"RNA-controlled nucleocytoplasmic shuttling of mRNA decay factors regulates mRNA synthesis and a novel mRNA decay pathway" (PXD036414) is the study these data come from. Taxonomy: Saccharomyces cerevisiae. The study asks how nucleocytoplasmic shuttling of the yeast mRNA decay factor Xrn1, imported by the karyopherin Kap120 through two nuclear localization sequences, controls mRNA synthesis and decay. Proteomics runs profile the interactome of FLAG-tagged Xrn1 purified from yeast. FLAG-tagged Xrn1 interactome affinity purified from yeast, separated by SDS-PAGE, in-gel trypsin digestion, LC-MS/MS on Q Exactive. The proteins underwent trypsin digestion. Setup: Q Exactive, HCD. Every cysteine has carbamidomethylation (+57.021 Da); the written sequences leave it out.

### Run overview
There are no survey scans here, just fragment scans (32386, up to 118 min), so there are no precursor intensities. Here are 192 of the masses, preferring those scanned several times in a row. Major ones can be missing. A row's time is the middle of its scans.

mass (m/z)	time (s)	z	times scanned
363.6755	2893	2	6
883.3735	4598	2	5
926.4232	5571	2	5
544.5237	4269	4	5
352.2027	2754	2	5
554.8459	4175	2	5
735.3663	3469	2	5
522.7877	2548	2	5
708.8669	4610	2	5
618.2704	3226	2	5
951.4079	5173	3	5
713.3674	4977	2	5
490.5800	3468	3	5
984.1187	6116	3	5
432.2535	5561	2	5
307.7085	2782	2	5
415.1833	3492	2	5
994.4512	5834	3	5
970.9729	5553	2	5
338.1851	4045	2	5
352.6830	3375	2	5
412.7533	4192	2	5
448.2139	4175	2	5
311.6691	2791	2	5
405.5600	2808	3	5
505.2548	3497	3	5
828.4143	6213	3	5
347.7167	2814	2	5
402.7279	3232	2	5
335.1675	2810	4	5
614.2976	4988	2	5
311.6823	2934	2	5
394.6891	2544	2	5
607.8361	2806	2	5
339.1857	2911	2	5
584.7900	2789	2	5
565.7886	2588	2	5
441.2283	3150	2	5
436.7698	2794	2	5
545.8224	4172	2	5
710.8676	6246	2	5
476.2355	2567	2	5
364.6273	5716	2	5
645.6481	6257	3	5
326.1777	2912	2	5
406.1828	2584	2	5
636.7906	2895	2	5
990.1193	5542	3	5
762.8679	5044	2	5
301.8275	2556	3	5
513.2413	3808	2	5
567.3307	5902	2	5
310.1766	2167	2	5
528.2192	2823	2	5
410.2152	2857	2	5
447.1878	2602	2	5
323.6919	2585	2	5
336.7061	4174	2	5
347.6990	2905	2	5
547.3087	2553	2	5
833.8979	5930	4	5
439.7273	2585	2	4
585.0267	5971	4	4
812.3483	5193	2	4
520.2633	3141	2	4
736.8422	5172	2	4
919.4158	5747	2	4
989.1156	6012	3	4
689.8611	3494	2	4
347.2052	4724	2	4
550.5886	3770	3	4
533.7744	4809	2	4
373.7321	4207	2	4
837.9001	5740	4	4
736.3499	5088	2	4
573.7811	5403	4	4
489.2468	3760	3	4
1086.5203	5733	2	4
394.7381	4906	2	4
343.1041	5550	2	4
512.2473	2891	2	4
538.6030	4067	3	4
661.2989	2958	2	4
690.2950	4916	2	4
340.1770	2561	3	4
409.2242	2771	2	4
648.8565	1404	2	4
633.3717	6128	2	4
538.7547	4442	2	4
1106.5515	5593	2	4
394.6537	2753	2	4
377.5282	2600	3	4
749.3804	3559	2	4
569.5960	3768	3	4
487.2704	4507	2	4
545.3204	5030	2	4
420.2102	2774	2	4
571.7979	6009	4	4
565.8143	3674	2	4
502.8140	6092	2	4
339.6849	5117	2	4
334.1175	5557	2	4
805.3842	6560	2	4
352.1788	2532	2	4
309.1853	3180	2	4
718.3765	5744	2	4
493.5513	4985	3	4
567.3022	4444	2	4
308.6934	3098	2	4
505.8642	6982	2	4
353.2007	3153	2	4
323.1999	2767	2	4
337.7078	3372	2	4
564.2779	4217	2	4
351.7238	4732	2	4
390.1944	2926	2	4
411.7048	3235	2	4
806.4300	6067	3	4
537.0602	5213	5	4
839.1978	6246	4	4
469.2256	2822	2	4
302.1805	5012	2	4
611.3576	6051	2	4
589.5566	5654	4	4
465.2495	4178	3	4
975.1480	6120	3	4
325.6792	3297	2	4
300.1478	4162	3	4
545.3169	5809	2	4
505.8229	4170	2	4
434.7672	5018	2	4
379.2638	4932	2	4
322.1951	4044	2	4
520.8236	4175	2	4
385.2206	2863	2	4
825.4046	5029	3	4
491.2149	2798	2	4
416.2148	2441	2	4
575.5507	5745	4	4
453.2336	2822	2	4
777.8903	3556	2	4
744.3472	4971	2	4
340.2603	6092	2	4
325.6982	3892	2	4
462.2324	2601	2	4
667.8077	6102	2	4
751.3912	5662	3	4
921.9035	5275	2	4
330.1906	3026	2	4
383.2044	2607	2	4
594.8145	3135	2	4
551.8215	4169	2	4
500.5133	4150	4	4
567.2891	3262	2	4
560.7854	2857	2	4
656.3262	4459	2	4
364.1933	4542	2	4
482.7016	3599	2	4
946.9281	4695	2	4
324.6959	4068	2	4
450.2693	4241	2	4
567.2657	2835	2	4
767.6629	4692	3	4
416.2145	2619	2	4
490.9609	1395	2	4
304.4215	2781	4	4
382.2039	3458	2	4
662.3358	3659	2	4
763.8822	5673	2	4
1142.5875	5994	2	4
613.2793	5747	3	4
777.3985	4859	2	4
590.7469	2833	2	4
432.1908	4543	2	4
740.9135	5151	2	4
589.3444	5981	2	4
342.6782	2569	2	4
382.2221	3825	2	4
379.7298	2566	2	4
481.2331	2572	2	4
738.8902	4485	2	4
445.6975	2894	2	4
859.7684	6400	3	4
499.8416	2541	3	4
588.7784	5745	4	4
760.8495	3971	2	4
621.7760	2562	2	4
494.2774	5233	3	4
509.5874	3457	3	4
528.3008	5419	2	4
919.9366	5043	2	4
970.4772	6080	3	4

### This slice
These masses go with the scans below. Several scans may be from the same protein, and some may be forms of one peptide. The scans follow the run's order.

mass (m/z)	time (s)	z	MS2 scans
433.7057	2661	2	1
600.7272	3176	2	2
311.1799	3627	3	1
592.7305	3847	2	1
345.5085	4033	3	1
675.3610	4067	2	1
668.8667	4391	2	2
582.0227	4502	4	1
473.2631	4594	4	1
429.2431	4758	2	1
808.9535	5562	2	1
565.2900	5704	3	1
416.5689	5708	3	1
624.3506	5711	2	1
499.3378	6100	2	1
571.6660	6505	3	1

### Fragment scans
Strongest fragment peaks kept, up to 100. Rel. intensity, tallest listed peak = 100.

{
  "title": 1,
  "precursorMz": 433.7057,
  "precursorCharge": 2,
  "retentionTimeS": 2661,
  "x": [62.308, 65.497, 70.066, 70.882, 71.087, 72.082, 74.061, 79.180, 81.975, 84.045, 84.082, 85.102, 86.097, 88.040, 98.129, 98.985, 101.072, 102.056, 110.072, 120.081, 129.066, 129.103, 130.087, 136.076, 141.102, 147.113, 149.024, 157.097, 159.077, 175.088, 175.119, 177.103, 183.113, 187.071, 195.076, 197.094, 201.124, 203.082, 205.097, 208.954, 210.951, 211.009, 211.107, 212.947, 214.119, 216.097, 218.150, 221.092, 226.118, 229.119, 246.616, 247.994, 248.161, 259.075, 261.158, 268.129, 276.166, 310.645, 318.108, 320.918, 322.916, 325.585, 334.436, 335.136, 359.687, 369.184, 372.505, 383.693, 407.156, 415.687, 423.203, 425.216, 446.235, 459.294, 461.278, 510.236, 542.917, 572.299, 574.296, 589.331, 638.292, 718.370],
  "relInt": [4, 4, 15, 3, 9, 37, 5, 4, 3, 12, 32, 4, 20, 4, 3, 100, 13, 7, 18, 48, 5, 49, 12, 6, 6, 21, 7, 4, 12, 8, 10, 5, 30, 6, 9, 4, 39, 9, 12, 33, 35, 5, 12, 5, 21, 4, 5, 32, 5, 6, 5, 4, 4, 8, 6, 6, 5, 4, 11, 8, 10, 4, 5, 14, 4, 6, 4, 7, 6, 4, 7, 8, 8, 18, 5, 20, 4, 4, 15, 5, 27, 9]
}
Fragment assignments: y1 (175.119) | y2 (276.166) | y3 (423.203) | y4 (510.236) | y6 (638.292) | y7(2+) (369.184) | b2 (229.119) | y4-CH4SO (446.235) | y4-H2O(2+) (246.616) | y6-CH4SO (574.296) | y6-H2O(2+) (310.645) | b2-H2O (211.107) | b3-H2O (268.129) | a1 (102.056) | a2 (201.124) | V immonium (72.082) | T immonium (74.061) | E-H2O immonium (84.045)
Assignment: EVGASM(ox)TR
Posterior probability: 99%

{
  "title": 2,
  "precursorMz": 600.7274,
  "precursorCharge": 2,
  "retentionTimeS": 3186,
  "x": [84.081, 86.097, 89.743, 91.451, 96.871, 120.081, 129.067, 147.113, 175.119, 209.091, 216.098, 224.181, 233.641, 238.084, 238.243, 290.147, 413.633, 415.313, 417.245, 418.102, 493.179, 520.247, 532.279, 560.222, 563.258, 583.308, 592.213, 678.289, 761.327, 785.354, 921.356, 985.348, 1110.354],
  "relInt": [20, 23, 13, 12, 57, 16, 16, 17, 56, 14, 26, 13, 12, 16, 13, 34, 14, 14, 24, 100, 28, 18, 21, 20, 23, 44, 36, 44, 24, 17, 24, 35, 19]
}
Fragment assignments: y1 (175.119) | y2 (290.147) | y4 (563.258) | y5 (678.289) | y7 (985.348) | y7(2+) (493.179) | b2 (216.098) | y6-CH4SO (761.327) | y7-CH4SO (921.356) | parent-NH3(2+) (592.213) | L/I immonium (86.097)
Assignment: TNCM(ox)DCLDR
Posterior probability: 99%

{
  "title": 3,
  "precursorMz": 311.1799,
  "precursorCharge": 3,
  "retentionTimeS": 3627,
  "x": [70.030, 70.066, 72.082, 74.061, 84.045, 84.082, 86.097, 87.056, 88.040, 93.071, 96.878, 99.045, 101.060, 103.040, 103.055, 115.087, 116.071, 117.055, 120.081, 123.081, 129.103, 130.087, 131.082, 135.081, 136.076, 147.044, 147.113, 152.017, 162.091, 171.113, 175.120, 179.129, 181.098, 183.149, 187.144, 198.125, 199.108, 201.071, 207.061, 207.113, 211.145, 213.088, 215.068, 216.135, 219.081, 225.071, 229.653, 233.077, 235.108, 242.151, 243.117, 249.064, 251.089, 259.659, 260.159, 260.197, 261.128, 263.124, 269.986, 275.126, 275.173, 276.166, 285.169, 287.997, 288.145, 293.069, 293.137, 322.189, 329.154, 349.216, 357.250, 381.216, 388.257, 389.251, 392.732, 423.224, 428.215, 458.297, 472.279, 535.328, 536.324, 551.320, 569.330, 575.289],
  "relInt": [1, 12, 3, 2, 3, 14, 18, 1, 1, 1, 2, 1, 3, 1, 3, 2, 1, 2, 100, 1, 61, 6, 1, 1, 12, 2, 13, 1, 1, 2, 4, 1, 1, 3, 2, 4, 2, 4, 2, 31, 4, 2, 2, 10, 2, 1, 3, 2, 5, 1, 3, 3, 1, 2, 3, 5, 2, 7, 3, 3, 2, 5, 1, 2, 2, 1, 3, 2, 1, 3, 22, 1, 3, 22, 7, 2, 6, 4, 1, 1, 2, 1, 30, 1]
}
Fragment assignments: y1 (147.113) | y1(2+) (74.061) | y2 (260.197) | y3 (357.250) | y3(2+) (179.129) | y4 (472.279) | y5 (569.330) | y5(2+) (285.169) | y6(2+) (349.216) | y7(2+) (392.732) | b2 (235.108) | b5 (575.289) | b5(2+) (288.145) | y1-H2O (129.103) | y1-NH3 (130.087) | y5-H2O (551.320) | y5-H2O(2+) (276.166) | a2 (207.113) | internal-PL-CO (183.149) | internal-SK-H2O (198.125) | internal-PL (211.145) | internal-PD (213.088) | internal-SK (216.135) | internal-PDPL (423.224) | internal-SKPD (428.215) | P immonium (70.066) | K-NH3 immonium (84.082) | L/I immonium (86.097) | D immonium (88.040) | F immonium (120.081)
Assignment: FSKPDPLK
Posterior probability: 99%

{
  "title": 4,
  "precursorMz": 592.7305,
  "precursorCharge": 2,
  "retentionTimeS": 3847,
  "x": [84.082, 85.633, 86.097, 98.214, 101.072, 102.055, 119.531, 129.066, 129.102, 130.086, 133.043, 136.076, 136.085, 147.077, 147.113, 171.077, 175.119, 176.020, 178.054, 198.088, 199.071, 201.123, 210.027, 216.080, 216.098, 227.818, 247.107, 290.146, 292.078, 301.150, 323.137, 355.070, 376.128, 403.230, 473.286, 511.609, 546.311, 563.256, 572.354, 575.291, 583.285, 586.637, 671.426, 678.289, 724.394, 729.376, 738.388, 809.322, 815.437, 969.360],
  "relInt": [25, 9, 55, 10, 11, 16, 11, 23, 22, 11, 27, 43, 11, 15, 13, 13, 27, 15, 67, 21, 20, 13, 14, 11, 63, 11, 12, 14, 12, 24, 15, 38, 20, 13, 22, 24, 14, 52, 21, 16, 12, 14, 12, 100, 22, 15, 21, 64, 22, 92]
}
Compared with scan 2, this peptide measures about 15.99 Da lighter. Shared peaks include that scan's b2, y1, y2, y4 and y5. Shifted by that mass: that scan's y7 to 969.360.
Fragment assignments: y1 (175.119) | y2 (290.146) | y3 (403.230) | y4 (563.256) | y5 (678.289) | y6 (809.322) | y7 (969.360) | b2 (216.098) | b3 (376.128) | b2-H2O (198.088) | b2-NH3 (199.071) | internal-CM (292.078) | L/I immonium (86.097) | C(cam) immonium (133.043)
Assignment: TNCMDCLDR
Posterior probability: 99%

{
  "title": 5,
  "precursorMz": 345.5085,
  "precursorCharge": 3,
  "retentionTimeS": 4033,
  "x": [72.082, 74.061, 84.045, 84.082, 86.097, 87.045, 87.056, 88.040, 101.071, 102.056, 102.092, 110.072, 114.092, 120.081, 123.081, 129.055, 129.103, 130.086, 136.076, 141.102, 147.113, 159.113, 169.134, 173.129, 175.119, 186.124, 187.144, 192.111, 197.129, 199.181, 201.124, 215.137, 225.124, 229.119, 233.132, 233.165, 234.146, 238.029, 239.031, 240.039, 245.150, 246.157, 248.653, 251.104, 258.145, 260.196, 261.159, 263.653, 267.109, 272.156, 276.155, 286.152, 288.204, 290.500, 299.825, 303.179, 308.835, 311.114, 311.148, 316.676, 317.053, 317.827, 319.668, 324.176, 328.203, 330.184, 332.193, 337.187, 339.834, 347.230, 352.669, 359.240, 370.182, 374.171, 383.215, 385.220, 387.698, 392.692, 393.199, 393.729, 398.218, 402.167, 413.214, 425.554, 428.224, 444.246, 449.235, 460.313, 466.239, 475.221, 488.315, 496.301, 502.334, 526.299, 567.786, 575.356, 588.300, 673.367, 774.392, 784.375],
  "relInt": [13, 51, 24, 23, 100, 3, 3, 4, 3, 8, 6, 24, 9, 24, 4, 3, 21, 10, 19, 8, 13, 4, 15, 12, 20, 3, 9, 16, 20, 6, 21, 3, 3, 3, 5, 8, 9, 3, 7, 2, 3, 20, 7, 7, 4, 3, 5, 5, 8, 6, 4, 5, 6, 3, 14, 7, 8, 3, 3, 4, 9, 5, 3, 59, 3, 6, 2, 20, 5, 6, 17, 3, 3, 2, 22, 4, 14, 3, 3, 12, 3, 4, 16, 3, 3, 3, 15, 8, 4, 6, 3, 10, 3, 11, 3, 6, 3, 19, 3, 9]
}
Fragment assignments: y1 (175.119) | y2 (246.157) | y3 (383.215) | y3(2+) (192.111) | y4 (496.301) | y4(2+) (248.653) | y5(2+) (330.184) | y6 (774.392) | y6(2+) (387.698) | b2-CH4SO (197.129) | b4-CH4SO (475.221) | b5-CH4SO (588.300) | a2 (233.132) | parent-CH4SO(3+) (324.176) | parent-NH3(3+) (339.834) | L/I immonium (86.097) | D immonium (88.040) | H immonium (110.072) | Y immonium (136.076)
Assignment: M(ox)IDYLHAR
Posterior probability: 99%

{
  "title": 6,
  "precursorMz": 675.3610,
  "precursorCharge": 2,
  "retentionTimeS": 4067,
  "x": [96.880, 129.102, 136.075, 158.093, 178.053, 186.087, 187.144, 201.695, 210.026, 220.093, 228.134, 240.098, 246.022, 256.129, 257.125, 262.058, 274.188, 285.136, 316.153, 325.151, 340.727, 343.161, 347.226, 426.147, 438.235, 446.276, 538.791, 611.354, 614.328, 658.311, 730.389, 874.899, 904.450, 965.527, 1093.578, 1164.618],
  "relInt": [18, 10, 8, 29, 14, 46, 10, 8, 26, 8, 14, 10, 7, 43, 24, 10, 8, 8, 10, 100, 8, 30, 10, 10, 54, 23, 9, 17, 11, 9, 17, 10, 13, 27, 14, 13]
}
Fragment assignments: y3 (347.226) | y9 (965.527) | y10 (1093.578) | y11 (1164.618) | b2 (186.087) | b3 (257.125) | y1-H2O (129.102) | y10-NH3(2+) (538.791) | b3-NH3 (240.098) | a2 (158.093)
Assignment: NAAQSTM(ox)IAVTVK
Posterior probability: 90%

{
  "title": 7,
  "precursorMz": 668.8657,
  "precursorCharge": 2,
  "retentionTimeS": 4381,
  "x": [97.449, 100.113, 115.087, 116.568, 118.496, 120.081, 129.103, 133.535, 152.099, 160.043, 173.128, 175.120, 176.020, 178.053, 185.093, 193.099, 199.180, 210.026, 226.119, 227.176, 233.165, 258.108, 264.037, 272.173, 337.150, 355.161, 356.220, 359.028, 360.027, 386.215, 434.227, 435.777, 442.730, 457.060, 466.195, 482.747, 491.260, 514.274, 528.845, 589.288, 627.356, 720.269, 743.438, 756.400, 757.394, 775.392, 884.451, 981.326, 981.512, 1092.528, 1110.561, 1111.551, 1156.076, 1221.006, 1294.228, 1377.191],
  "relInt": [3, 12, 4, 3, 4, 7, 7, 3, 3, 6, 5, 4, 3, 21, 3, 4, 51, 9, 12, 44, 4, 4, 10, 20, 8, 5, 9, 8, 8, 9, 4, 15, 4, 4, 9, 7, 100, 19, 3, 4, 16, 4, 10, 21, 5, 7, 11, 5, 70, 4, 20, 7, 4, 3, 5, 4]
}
Fragment assignments: y1 (175.120) | y2 (272.173) | y3 (386.215) | y4 (514.274) | y5 (627.356) | y6 (756.400) | y7 (884.451) | y7(2+) (442.730) | y8 (981.512) | y8(2+) (491.260) | y9 (1110.561) | b2 (227.176) | b3 (356.220) | y7-NH3(2+) (434.227) | y8-NH3(2+) (482.747) | y9-H2O (1092.528) | a2 (199.180) | internal-PQ (226.119) | internal-QE (258.108) | internal-EPQ-H2O (337.150) | internal-EPQ (355.161)
Assignment: LIEPQEIQNPR
Posterior probability: 99%

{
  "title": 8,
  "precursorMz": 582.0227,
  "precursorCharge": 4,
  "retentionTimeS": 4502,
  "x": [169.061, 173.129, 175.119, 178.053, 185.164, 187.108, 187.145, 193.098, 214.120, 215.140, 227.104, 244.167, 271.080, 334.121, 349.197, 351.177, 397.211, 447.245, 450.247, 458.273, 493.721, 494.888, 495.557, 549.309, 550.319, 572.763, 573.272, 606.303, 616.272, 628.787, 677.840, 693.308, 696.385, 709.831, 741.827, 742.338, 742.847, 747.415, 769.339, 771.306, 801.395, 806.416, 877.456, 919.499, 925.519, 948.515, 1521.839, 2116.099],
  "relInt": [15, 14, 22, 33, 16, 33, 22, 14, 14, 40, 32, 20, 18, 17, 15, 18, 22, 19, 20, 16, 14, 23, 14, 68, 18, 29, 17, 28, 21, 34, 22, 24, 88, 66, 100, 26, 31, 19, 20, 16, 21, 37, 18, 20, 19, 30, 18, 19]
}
Fragment assignments: y1 (175.119) | y7 (771.306) | y11(2+) (628.787) | y12(2+) (693.308) | y13(2+) (741.827) | y13(3+) (494.888) | b3 (351.177) | b4 (450.247) | b5 (549.309) | b6 (696.385)
Assignment: NHVVVFM(ox)PEIDKETM(diox)GGSMR
Posterior probability: 25%
Alternatives: NHVVVFM(ox)PEIDKETMGGSM(diox)R [10%]
These differ only in where the modification sits.

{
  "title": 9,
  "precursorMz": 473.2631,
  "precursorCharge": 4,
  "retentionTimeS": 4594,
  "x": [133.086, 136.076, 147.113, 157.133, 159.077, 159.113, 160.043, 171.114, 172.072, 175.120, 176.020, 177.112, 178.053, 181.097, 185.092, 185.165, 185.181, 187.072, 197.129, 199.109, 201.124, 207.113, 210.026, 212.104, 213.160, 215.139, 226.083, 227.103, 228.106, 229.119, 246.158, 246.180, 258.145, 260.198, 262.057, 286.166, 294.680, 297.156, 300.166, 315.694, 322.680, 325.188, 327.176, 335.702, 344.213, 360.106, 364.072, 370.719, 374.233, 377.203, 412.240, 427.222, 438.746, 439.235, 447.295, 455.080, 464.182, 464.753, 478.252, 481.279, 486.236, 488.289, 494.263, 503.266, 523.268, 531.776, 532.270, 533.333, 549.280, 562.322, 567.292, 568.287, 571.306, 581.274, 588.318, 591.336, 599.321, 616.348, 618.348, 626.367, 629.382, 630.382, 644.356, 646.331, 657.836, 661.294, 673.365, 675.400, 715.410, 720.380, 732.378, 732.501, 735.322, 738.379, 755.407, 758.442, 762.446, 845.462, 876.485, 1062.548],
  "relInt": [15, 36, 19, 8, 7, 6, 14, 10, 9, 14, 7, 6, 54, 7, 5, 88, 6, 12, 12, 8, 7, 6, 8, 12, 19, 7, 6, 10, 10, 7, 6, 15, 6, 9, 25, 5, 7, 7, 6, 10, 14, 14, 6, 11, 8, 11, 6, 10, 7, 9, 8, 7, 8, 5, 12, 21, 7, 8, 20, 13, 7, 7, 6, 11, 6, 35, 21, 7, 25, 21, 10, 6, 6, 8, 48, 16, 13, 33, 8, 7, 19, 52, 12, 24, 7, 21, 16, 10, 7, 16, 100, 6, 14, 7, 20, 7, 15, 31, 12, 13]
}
Fragment assignments: y1 (147.113) | y4 (447.295) | y5 (562.322) | y6 (675.400) | y7 (762.446) | y8 (876.485) | y8(2+) (438.746) | y10 (1062.548) | y10(2+) (531.776) | y11(2+) (588.318) | b4 (503.266) | b5 (616.348) | b6 (715.410) | y9-H2O(2+) (494.263) | y10-NH3(2+) (523.268) | b4-NH3 (486.236) | b5-NH3 (599.321) | b5-NH3(2+) (300.166) | internal-PNL (325.188) | Y immonium (136.076)
Assignment: YKPNLVLGENSLDATKK
Posterior probability: 99%

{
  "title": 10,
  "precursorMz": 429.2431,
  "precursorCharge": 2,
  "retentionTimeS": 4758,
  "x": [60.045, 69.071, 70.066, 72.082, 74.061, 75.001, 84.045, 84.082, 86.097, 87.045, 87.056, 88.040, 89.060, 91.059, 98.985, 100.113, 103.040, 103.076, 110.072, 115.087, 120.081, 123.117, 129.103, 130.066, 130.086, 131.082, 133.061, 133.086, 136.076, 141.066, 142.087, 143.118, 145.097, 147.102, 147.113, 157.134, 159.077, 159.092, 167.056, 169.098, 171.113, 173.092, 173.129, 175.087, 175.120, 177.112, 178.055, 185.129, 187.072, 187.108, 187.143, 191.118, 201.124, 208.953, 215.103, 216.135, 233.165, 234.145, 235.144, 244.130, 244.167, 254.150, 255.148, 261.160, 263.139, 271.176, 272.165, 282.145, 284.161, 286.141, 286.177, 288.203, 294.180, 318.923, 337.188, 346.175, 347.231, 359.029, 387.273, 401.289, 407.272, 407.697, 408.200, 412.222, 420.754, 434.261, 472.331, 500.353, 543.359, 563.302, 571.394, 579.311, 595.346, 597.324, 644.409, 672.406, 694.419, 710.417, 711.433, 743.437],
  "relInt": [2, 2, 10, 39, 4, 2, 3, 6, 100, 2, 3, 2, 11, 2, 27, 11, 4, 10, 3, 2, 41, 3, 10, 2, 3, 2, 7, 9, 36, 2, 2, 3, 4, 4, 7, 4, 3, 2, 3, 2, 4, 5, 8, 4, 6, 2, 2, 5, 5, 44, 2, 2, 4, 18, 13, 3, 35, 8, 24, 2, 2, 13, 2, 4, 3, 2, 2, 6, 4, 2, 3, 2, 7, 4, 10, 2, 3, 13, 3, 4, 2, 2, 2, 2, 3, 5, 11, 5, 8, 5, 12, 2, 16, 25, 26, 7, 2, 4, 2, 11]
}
Fragment assignments: y1 (147.113) | y2 (234.145) | y3 (347.231) | y4 (434.261) | y5 (597.324) | b2 (261.160) | y1-H2O (129.103) | y1-NH3 (130.086) | y2-H2O (216.135) | y5-H2O (579.311) | a2 (233.165) | S immonium (60.045) | K-NH3 immonium (84.082) | L/I immonium (86.097) | F immonium (120.081) | Y immonium (136.076)
Assignment: FIYSLSK
Posterior probability: 99%

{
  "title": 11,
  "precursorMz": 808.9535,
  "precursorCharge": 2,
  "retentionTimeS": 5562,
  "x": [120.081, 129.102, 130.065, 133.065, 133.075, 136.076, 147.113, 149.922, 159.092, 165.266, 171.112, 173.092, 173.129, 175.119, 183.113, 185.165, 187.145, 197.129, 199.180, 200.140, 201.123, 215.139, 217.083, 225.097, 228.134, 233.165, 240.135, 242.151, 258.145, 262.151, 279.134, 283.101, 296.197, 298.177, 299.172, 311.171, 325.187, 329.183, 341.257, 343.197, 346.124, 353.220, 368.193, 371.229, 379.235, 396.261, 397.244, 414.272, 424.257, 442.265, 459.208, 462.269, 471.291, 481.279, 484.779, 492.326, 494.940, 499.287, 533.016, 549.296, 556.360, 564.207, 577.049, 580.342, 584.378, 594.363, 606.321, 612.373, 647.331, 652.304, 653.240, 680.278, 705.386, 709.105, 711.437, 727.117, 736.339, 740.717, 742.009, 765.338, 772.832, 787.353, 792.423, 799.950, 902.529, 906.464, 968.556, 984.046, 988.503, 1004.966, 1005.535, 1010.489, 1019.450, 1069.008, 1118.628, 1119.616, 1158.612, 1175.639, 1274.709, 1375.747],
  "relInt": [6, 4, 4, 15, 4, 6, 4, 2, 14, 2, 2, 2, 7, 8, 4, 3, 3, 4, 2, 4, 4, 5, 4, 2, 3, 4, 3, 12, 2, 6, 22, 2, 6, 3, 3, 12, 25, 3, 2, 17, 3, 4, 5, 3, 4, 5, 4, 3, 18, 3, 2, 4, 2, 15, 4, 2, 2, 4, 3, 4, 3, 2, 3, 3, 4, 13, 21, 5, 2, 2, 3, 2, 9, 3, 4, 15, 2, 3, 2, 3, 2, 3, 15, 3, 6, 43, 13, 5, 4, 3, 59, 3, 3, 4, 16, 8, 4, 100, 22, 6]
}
Fragment assignments: y1 (175.119) | y2 (262.151) | y4 (462.269) | y5 (549.296) | y6 (606.321) | y7 (705.386) | y8 (792.423) | y9 (906.464) | y10 (1005.535) | y11 (1118.628) | y12 (1175.639) | y13 (1274.709) | y14 (1375.747) | b3 (242.151) | b4 (343.197) | b5 (442.265) | b6 (499.287) | b7 (612.373) | b8 (711.437) | y10-NH3 (988.503) | y12-NH3 (1158.612) | b4-H2O (325.187) | b5-H2O (424.257) | b6-H2O (481.279) | b7-H2O (594.363) | a5 (414.272) | a6 (471.291) | a7 (584.378) | parent-H2O(2+) (799.950) | internal-GI (171.112) | internal-TV-CO (173.129) | internal-TV-H2O (183.113) | internal-LT-CO (187.145) | internal-LT-H2O (197.129) | internal-TV (201.123) | internal-LT (215.139) | internal-TVG-H2O (240.135) | internal-TVG (258.145) | internal-LTVG (371.229)
Assignment: GALTVGIVNSVGSSISR
Posterior probability: 99%

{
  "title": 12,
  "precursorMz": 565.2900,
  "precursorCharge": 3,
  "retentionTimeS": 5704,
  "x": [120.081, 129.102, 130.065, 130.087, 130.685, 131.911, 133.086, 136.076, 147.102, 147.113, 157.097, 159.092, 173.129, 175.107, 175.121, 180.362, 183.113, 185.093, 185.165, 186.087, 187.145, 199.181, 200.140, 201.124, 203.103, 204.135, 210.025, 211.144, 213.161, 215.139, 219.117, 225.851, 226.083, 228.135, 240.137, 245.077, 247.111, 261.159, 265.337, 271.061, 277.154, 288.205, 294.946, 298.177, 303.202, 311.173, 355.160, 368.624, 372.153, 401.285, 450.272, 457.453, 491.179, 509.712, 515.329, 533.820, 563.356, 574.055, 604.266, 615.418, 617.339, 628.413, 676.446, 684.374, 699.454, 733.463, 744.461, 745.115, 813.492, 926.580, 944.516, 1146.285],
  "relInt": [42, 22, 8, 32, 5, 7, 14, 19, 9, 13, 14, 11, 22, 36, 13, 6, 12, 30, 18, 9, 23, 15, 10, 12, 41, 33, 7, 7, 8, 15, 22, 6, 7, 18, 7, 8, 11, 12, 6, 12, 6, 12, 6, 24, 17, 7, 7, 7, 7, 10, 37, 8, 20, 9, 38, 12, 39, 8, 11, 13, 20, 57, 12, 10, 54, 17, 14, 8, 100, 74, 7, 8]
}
Fragment assignments: y1 (147.113) | y2 (204.135) | y3 (303.202) | y4 (450.272) | y5 (563.356) | y6 (676.446) | y7 (733.463) | b2 (247.111) | b4 (491.179) | b5 (604.266) | y1-H2O (129.102) | y1-NH3 (130.087) | y9-NH3 (944.516) | b2-CH4SO (183.113) | a2 (219.117) | F immonium (120.081)
Assignment: M(ox)VDELENNGLIFVGK
Posterior probability: 99%
Another precursor seems to contribute: TTLNAINLLR (2+), giving y1 (175.121) | b2 (203.103) | y2 (288.205) | y3 (401.285) | y4 (515.329) | y5 (628.413) | y6 (699.454) | y7 (813.492) | y8 (926.580)

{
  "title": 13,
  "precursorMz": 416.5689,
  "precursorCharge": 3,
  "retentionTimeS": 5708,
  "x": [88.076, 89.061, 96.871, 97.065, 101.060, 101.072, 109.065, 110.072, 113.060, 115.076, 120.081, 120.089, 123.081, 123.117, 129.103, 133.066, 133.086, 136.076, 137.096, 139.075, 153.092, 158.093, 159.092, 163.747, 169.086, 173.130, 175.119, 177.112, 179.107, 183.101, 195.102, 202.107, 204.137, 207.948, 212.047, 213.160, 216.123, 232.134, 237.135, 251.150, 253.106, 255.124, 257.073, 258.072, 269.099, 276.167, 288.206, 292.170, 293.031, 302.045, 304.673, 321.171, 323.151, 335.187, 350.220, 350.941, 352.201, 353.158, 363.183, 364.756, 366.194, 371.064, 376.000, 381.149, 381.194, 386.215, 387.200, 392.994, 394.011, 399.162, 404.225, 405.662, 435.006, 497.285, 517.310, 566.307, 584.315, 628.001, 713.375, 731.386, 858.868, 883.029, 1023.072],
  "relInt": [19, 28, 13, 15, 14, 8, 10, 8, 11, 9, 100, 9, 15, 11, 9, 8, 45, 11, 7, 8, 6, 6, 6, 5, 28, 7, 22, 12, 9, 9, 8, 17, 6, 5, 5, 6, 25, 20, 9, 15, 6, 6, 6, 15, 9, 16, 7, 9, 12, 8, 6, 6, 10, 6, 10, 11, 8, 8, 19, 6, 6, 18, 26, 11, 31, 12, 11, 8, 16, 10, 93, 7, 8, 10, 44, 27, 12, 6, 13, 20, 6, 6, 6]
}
Fragment assignments: y1 (175.119) | y2 (276.167) | y3 (404.225) | y4 (517.310) | b2 (251.150) | b3 (350.220) | b4 (497.285) | b5 (584.315) | b6 (731.386) | b6(2+) (366.194) | y1-NH3 (158.093) | y3-H2O (386.215) | y3-NH3 (387.200) | b5-H2O (566.307) | b6-H2O (713.375) | Q immonium (101.072) | H immonium (110.072) | F immonium (120.081)
Assignment: IHVFSFLQTR
Posterior probability: 99%

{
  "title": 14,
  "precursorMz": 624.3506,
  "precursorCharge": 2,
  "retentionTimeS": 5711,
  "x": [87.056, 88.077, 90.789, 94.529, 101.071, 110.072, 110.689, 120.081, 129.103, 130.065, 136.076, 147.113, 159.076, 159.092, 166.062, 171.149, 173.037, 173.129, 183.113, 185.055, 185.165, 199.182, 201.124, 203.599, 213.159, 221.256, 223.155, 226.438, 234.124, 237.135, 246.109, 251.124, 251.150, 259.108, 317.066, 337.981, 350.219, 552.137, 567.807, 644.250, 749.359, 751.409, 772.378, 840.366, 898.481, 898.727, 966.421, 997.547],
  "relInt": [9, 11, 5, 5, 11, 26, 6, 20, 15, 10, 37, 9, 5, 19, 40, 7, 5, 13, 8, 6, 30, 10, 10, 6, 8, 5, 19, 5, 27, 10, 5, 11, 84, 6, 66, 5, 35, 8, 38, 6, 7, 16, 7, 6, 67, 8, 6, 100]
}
Fragment assignments: y6 (751.409) | y7 (898.481) | y8 (997.547) | y9(2+) (567.807) | b2 (251.150) | b3 (350.219) | a2 (223.155) | internal-HV (237.135) | Q immonium (101.071) | H immonium (110.072) | F immonium (120.081)
Assignment: IHVFSFLQTR
Posterior probability: 90%

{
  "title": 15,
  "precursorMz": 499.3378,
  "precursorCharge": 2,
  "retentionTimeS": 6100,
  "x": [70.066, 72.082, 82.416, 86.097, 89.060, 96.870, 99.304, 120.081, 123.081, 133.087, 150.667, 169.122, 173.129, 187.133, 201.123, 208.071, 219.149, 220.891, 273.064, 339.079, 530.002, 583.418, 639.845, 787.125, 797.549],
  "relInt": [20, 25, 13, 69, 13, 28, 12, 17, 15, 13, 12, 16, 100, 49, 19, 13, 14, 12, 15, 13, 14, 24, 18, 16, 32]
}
Fragment assignments: y5 (583.418) | y7 (797.549) | b2 (201.123) | a2 (173.129) | P immonium (70.066) | L/I immonium (86.097)
Assignment: SITLPLIIK
Posterior probability: 90%

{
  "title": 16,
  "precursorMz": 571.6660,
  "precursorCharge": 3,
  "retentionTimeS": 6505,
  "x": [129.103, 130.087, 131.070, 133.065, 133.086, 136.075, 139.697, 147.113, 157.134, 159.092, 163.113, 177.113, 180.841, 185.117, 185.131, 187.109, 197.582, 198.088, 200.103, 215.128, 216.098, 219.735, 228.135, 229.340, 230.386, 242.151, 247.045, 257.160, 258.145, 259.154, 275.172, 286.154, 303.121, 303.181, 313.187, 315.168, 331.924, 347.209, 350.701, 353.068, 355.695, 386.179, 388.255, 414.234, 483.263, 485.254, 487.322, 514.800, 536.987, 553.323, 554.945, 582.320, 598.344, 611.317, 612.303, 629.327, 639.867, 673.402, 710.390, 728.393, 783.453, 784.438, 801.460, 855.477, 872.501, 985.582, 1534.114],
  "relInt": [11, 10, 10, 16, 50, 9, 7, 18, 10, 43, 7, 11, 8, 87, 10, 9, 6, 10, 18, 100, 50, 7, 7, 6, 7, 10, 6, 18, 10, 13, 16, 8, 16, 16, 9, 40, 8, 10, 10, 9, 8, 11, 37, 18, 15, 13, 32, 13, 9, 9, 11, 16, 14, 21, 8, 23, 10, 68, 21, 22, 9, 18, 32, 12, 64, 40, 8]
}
Fragment assignments: y1 (147.113) | y2 (275.172) | y3 (388.255) | y4 (487.322) | y5 (673.402) | y6 (801.460) | y7 (872.501) | y8 (985.582) | b2 (216.098) | b3 (315.168) | b4 (414.234) | b6 (629.327) | b7 (728.393) | y1-H2O (129.103) | y1-NH3 (130.087) | y2-H2O (257.160) | y2-NH3 (258.145) | y6-NH3 (784.438) | y7-NH3 (855.477) | b2-H2O (198.088) | b6-H2O (611.317) | b6-NH3 (612.303) | b7-H2O (710.390) | internal-SV (187.109) | internal-AQ (200.103) | internal-VQ (228.135) | internal-LQ (242.151) | internal-WV (286.154) | internal-NVV (313.187) | internal-AQW (386.179) | internal-AQWV (485.254) | W immonium (159.092)
Assignment: TNVVQSVLAQWVLQK
Posterior probability: 99%

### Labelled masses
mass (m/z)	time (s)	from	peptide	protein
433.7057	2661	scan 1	EVGASM(ox)TR	GFA1
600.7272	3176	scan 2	TNCM(ox)DCLDR	SAC1
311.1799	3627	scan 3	FSKPDPLK	SAC1
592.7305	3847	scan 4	TNCMDCLDR	SAC1
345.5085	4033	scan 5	M(ox)IDYLHAR	URA7
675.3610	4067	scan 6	NAAQSTM(ox)IAVTVK	GEA2
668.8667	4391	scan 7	LIEPQEIQNPR	ZRC1
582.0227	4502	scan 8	NHVVVFM(ox)PEIDKETM(diox)GGSMR (only a guess)	URA7, if the peptide is right
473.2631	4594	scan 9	YKPNLVLGENSLDATKK	SAC1
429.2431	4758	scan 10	FIYSLSK	ERG7
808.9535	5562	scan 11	GALTVGIVNSVGSSISR	GFA1
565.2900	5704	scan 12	M(ox)VDELENNGLIFVGK	URA7
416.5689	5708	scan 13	IHVFSFLQTR	SAC1
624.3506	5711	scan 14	IHVFSFLQTR	SAC1
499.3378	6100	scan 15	SITLPLIIK	TRS120
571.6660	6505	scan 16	TNVVQSVLAQWVLQK	SAC1

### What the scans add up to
- Scans 1 and 11: 2 peptides of Glutamine--fructose-6-phosphate aminotransferase [isomerizing] (GFA1, P14742). These scans cover residues 328-335 and 471-487 of its 717 residues.
- Scans 2, 3, 4, 9, 13, 14 and 16: 5 peptides of Phosphatidylinositol-3-phosphatase SAC1 (SAC1, P32368). These scans cover residues 247-256, 271-287, 390-413 and 614-621 of its 623 residues.
- Scans 5 and 12: 2 peptides of CTP synthase 1 (URA7, P28274). These scans cover residues 260-267 and 497-511 of its 579 residues. Scan 8 may belong here too.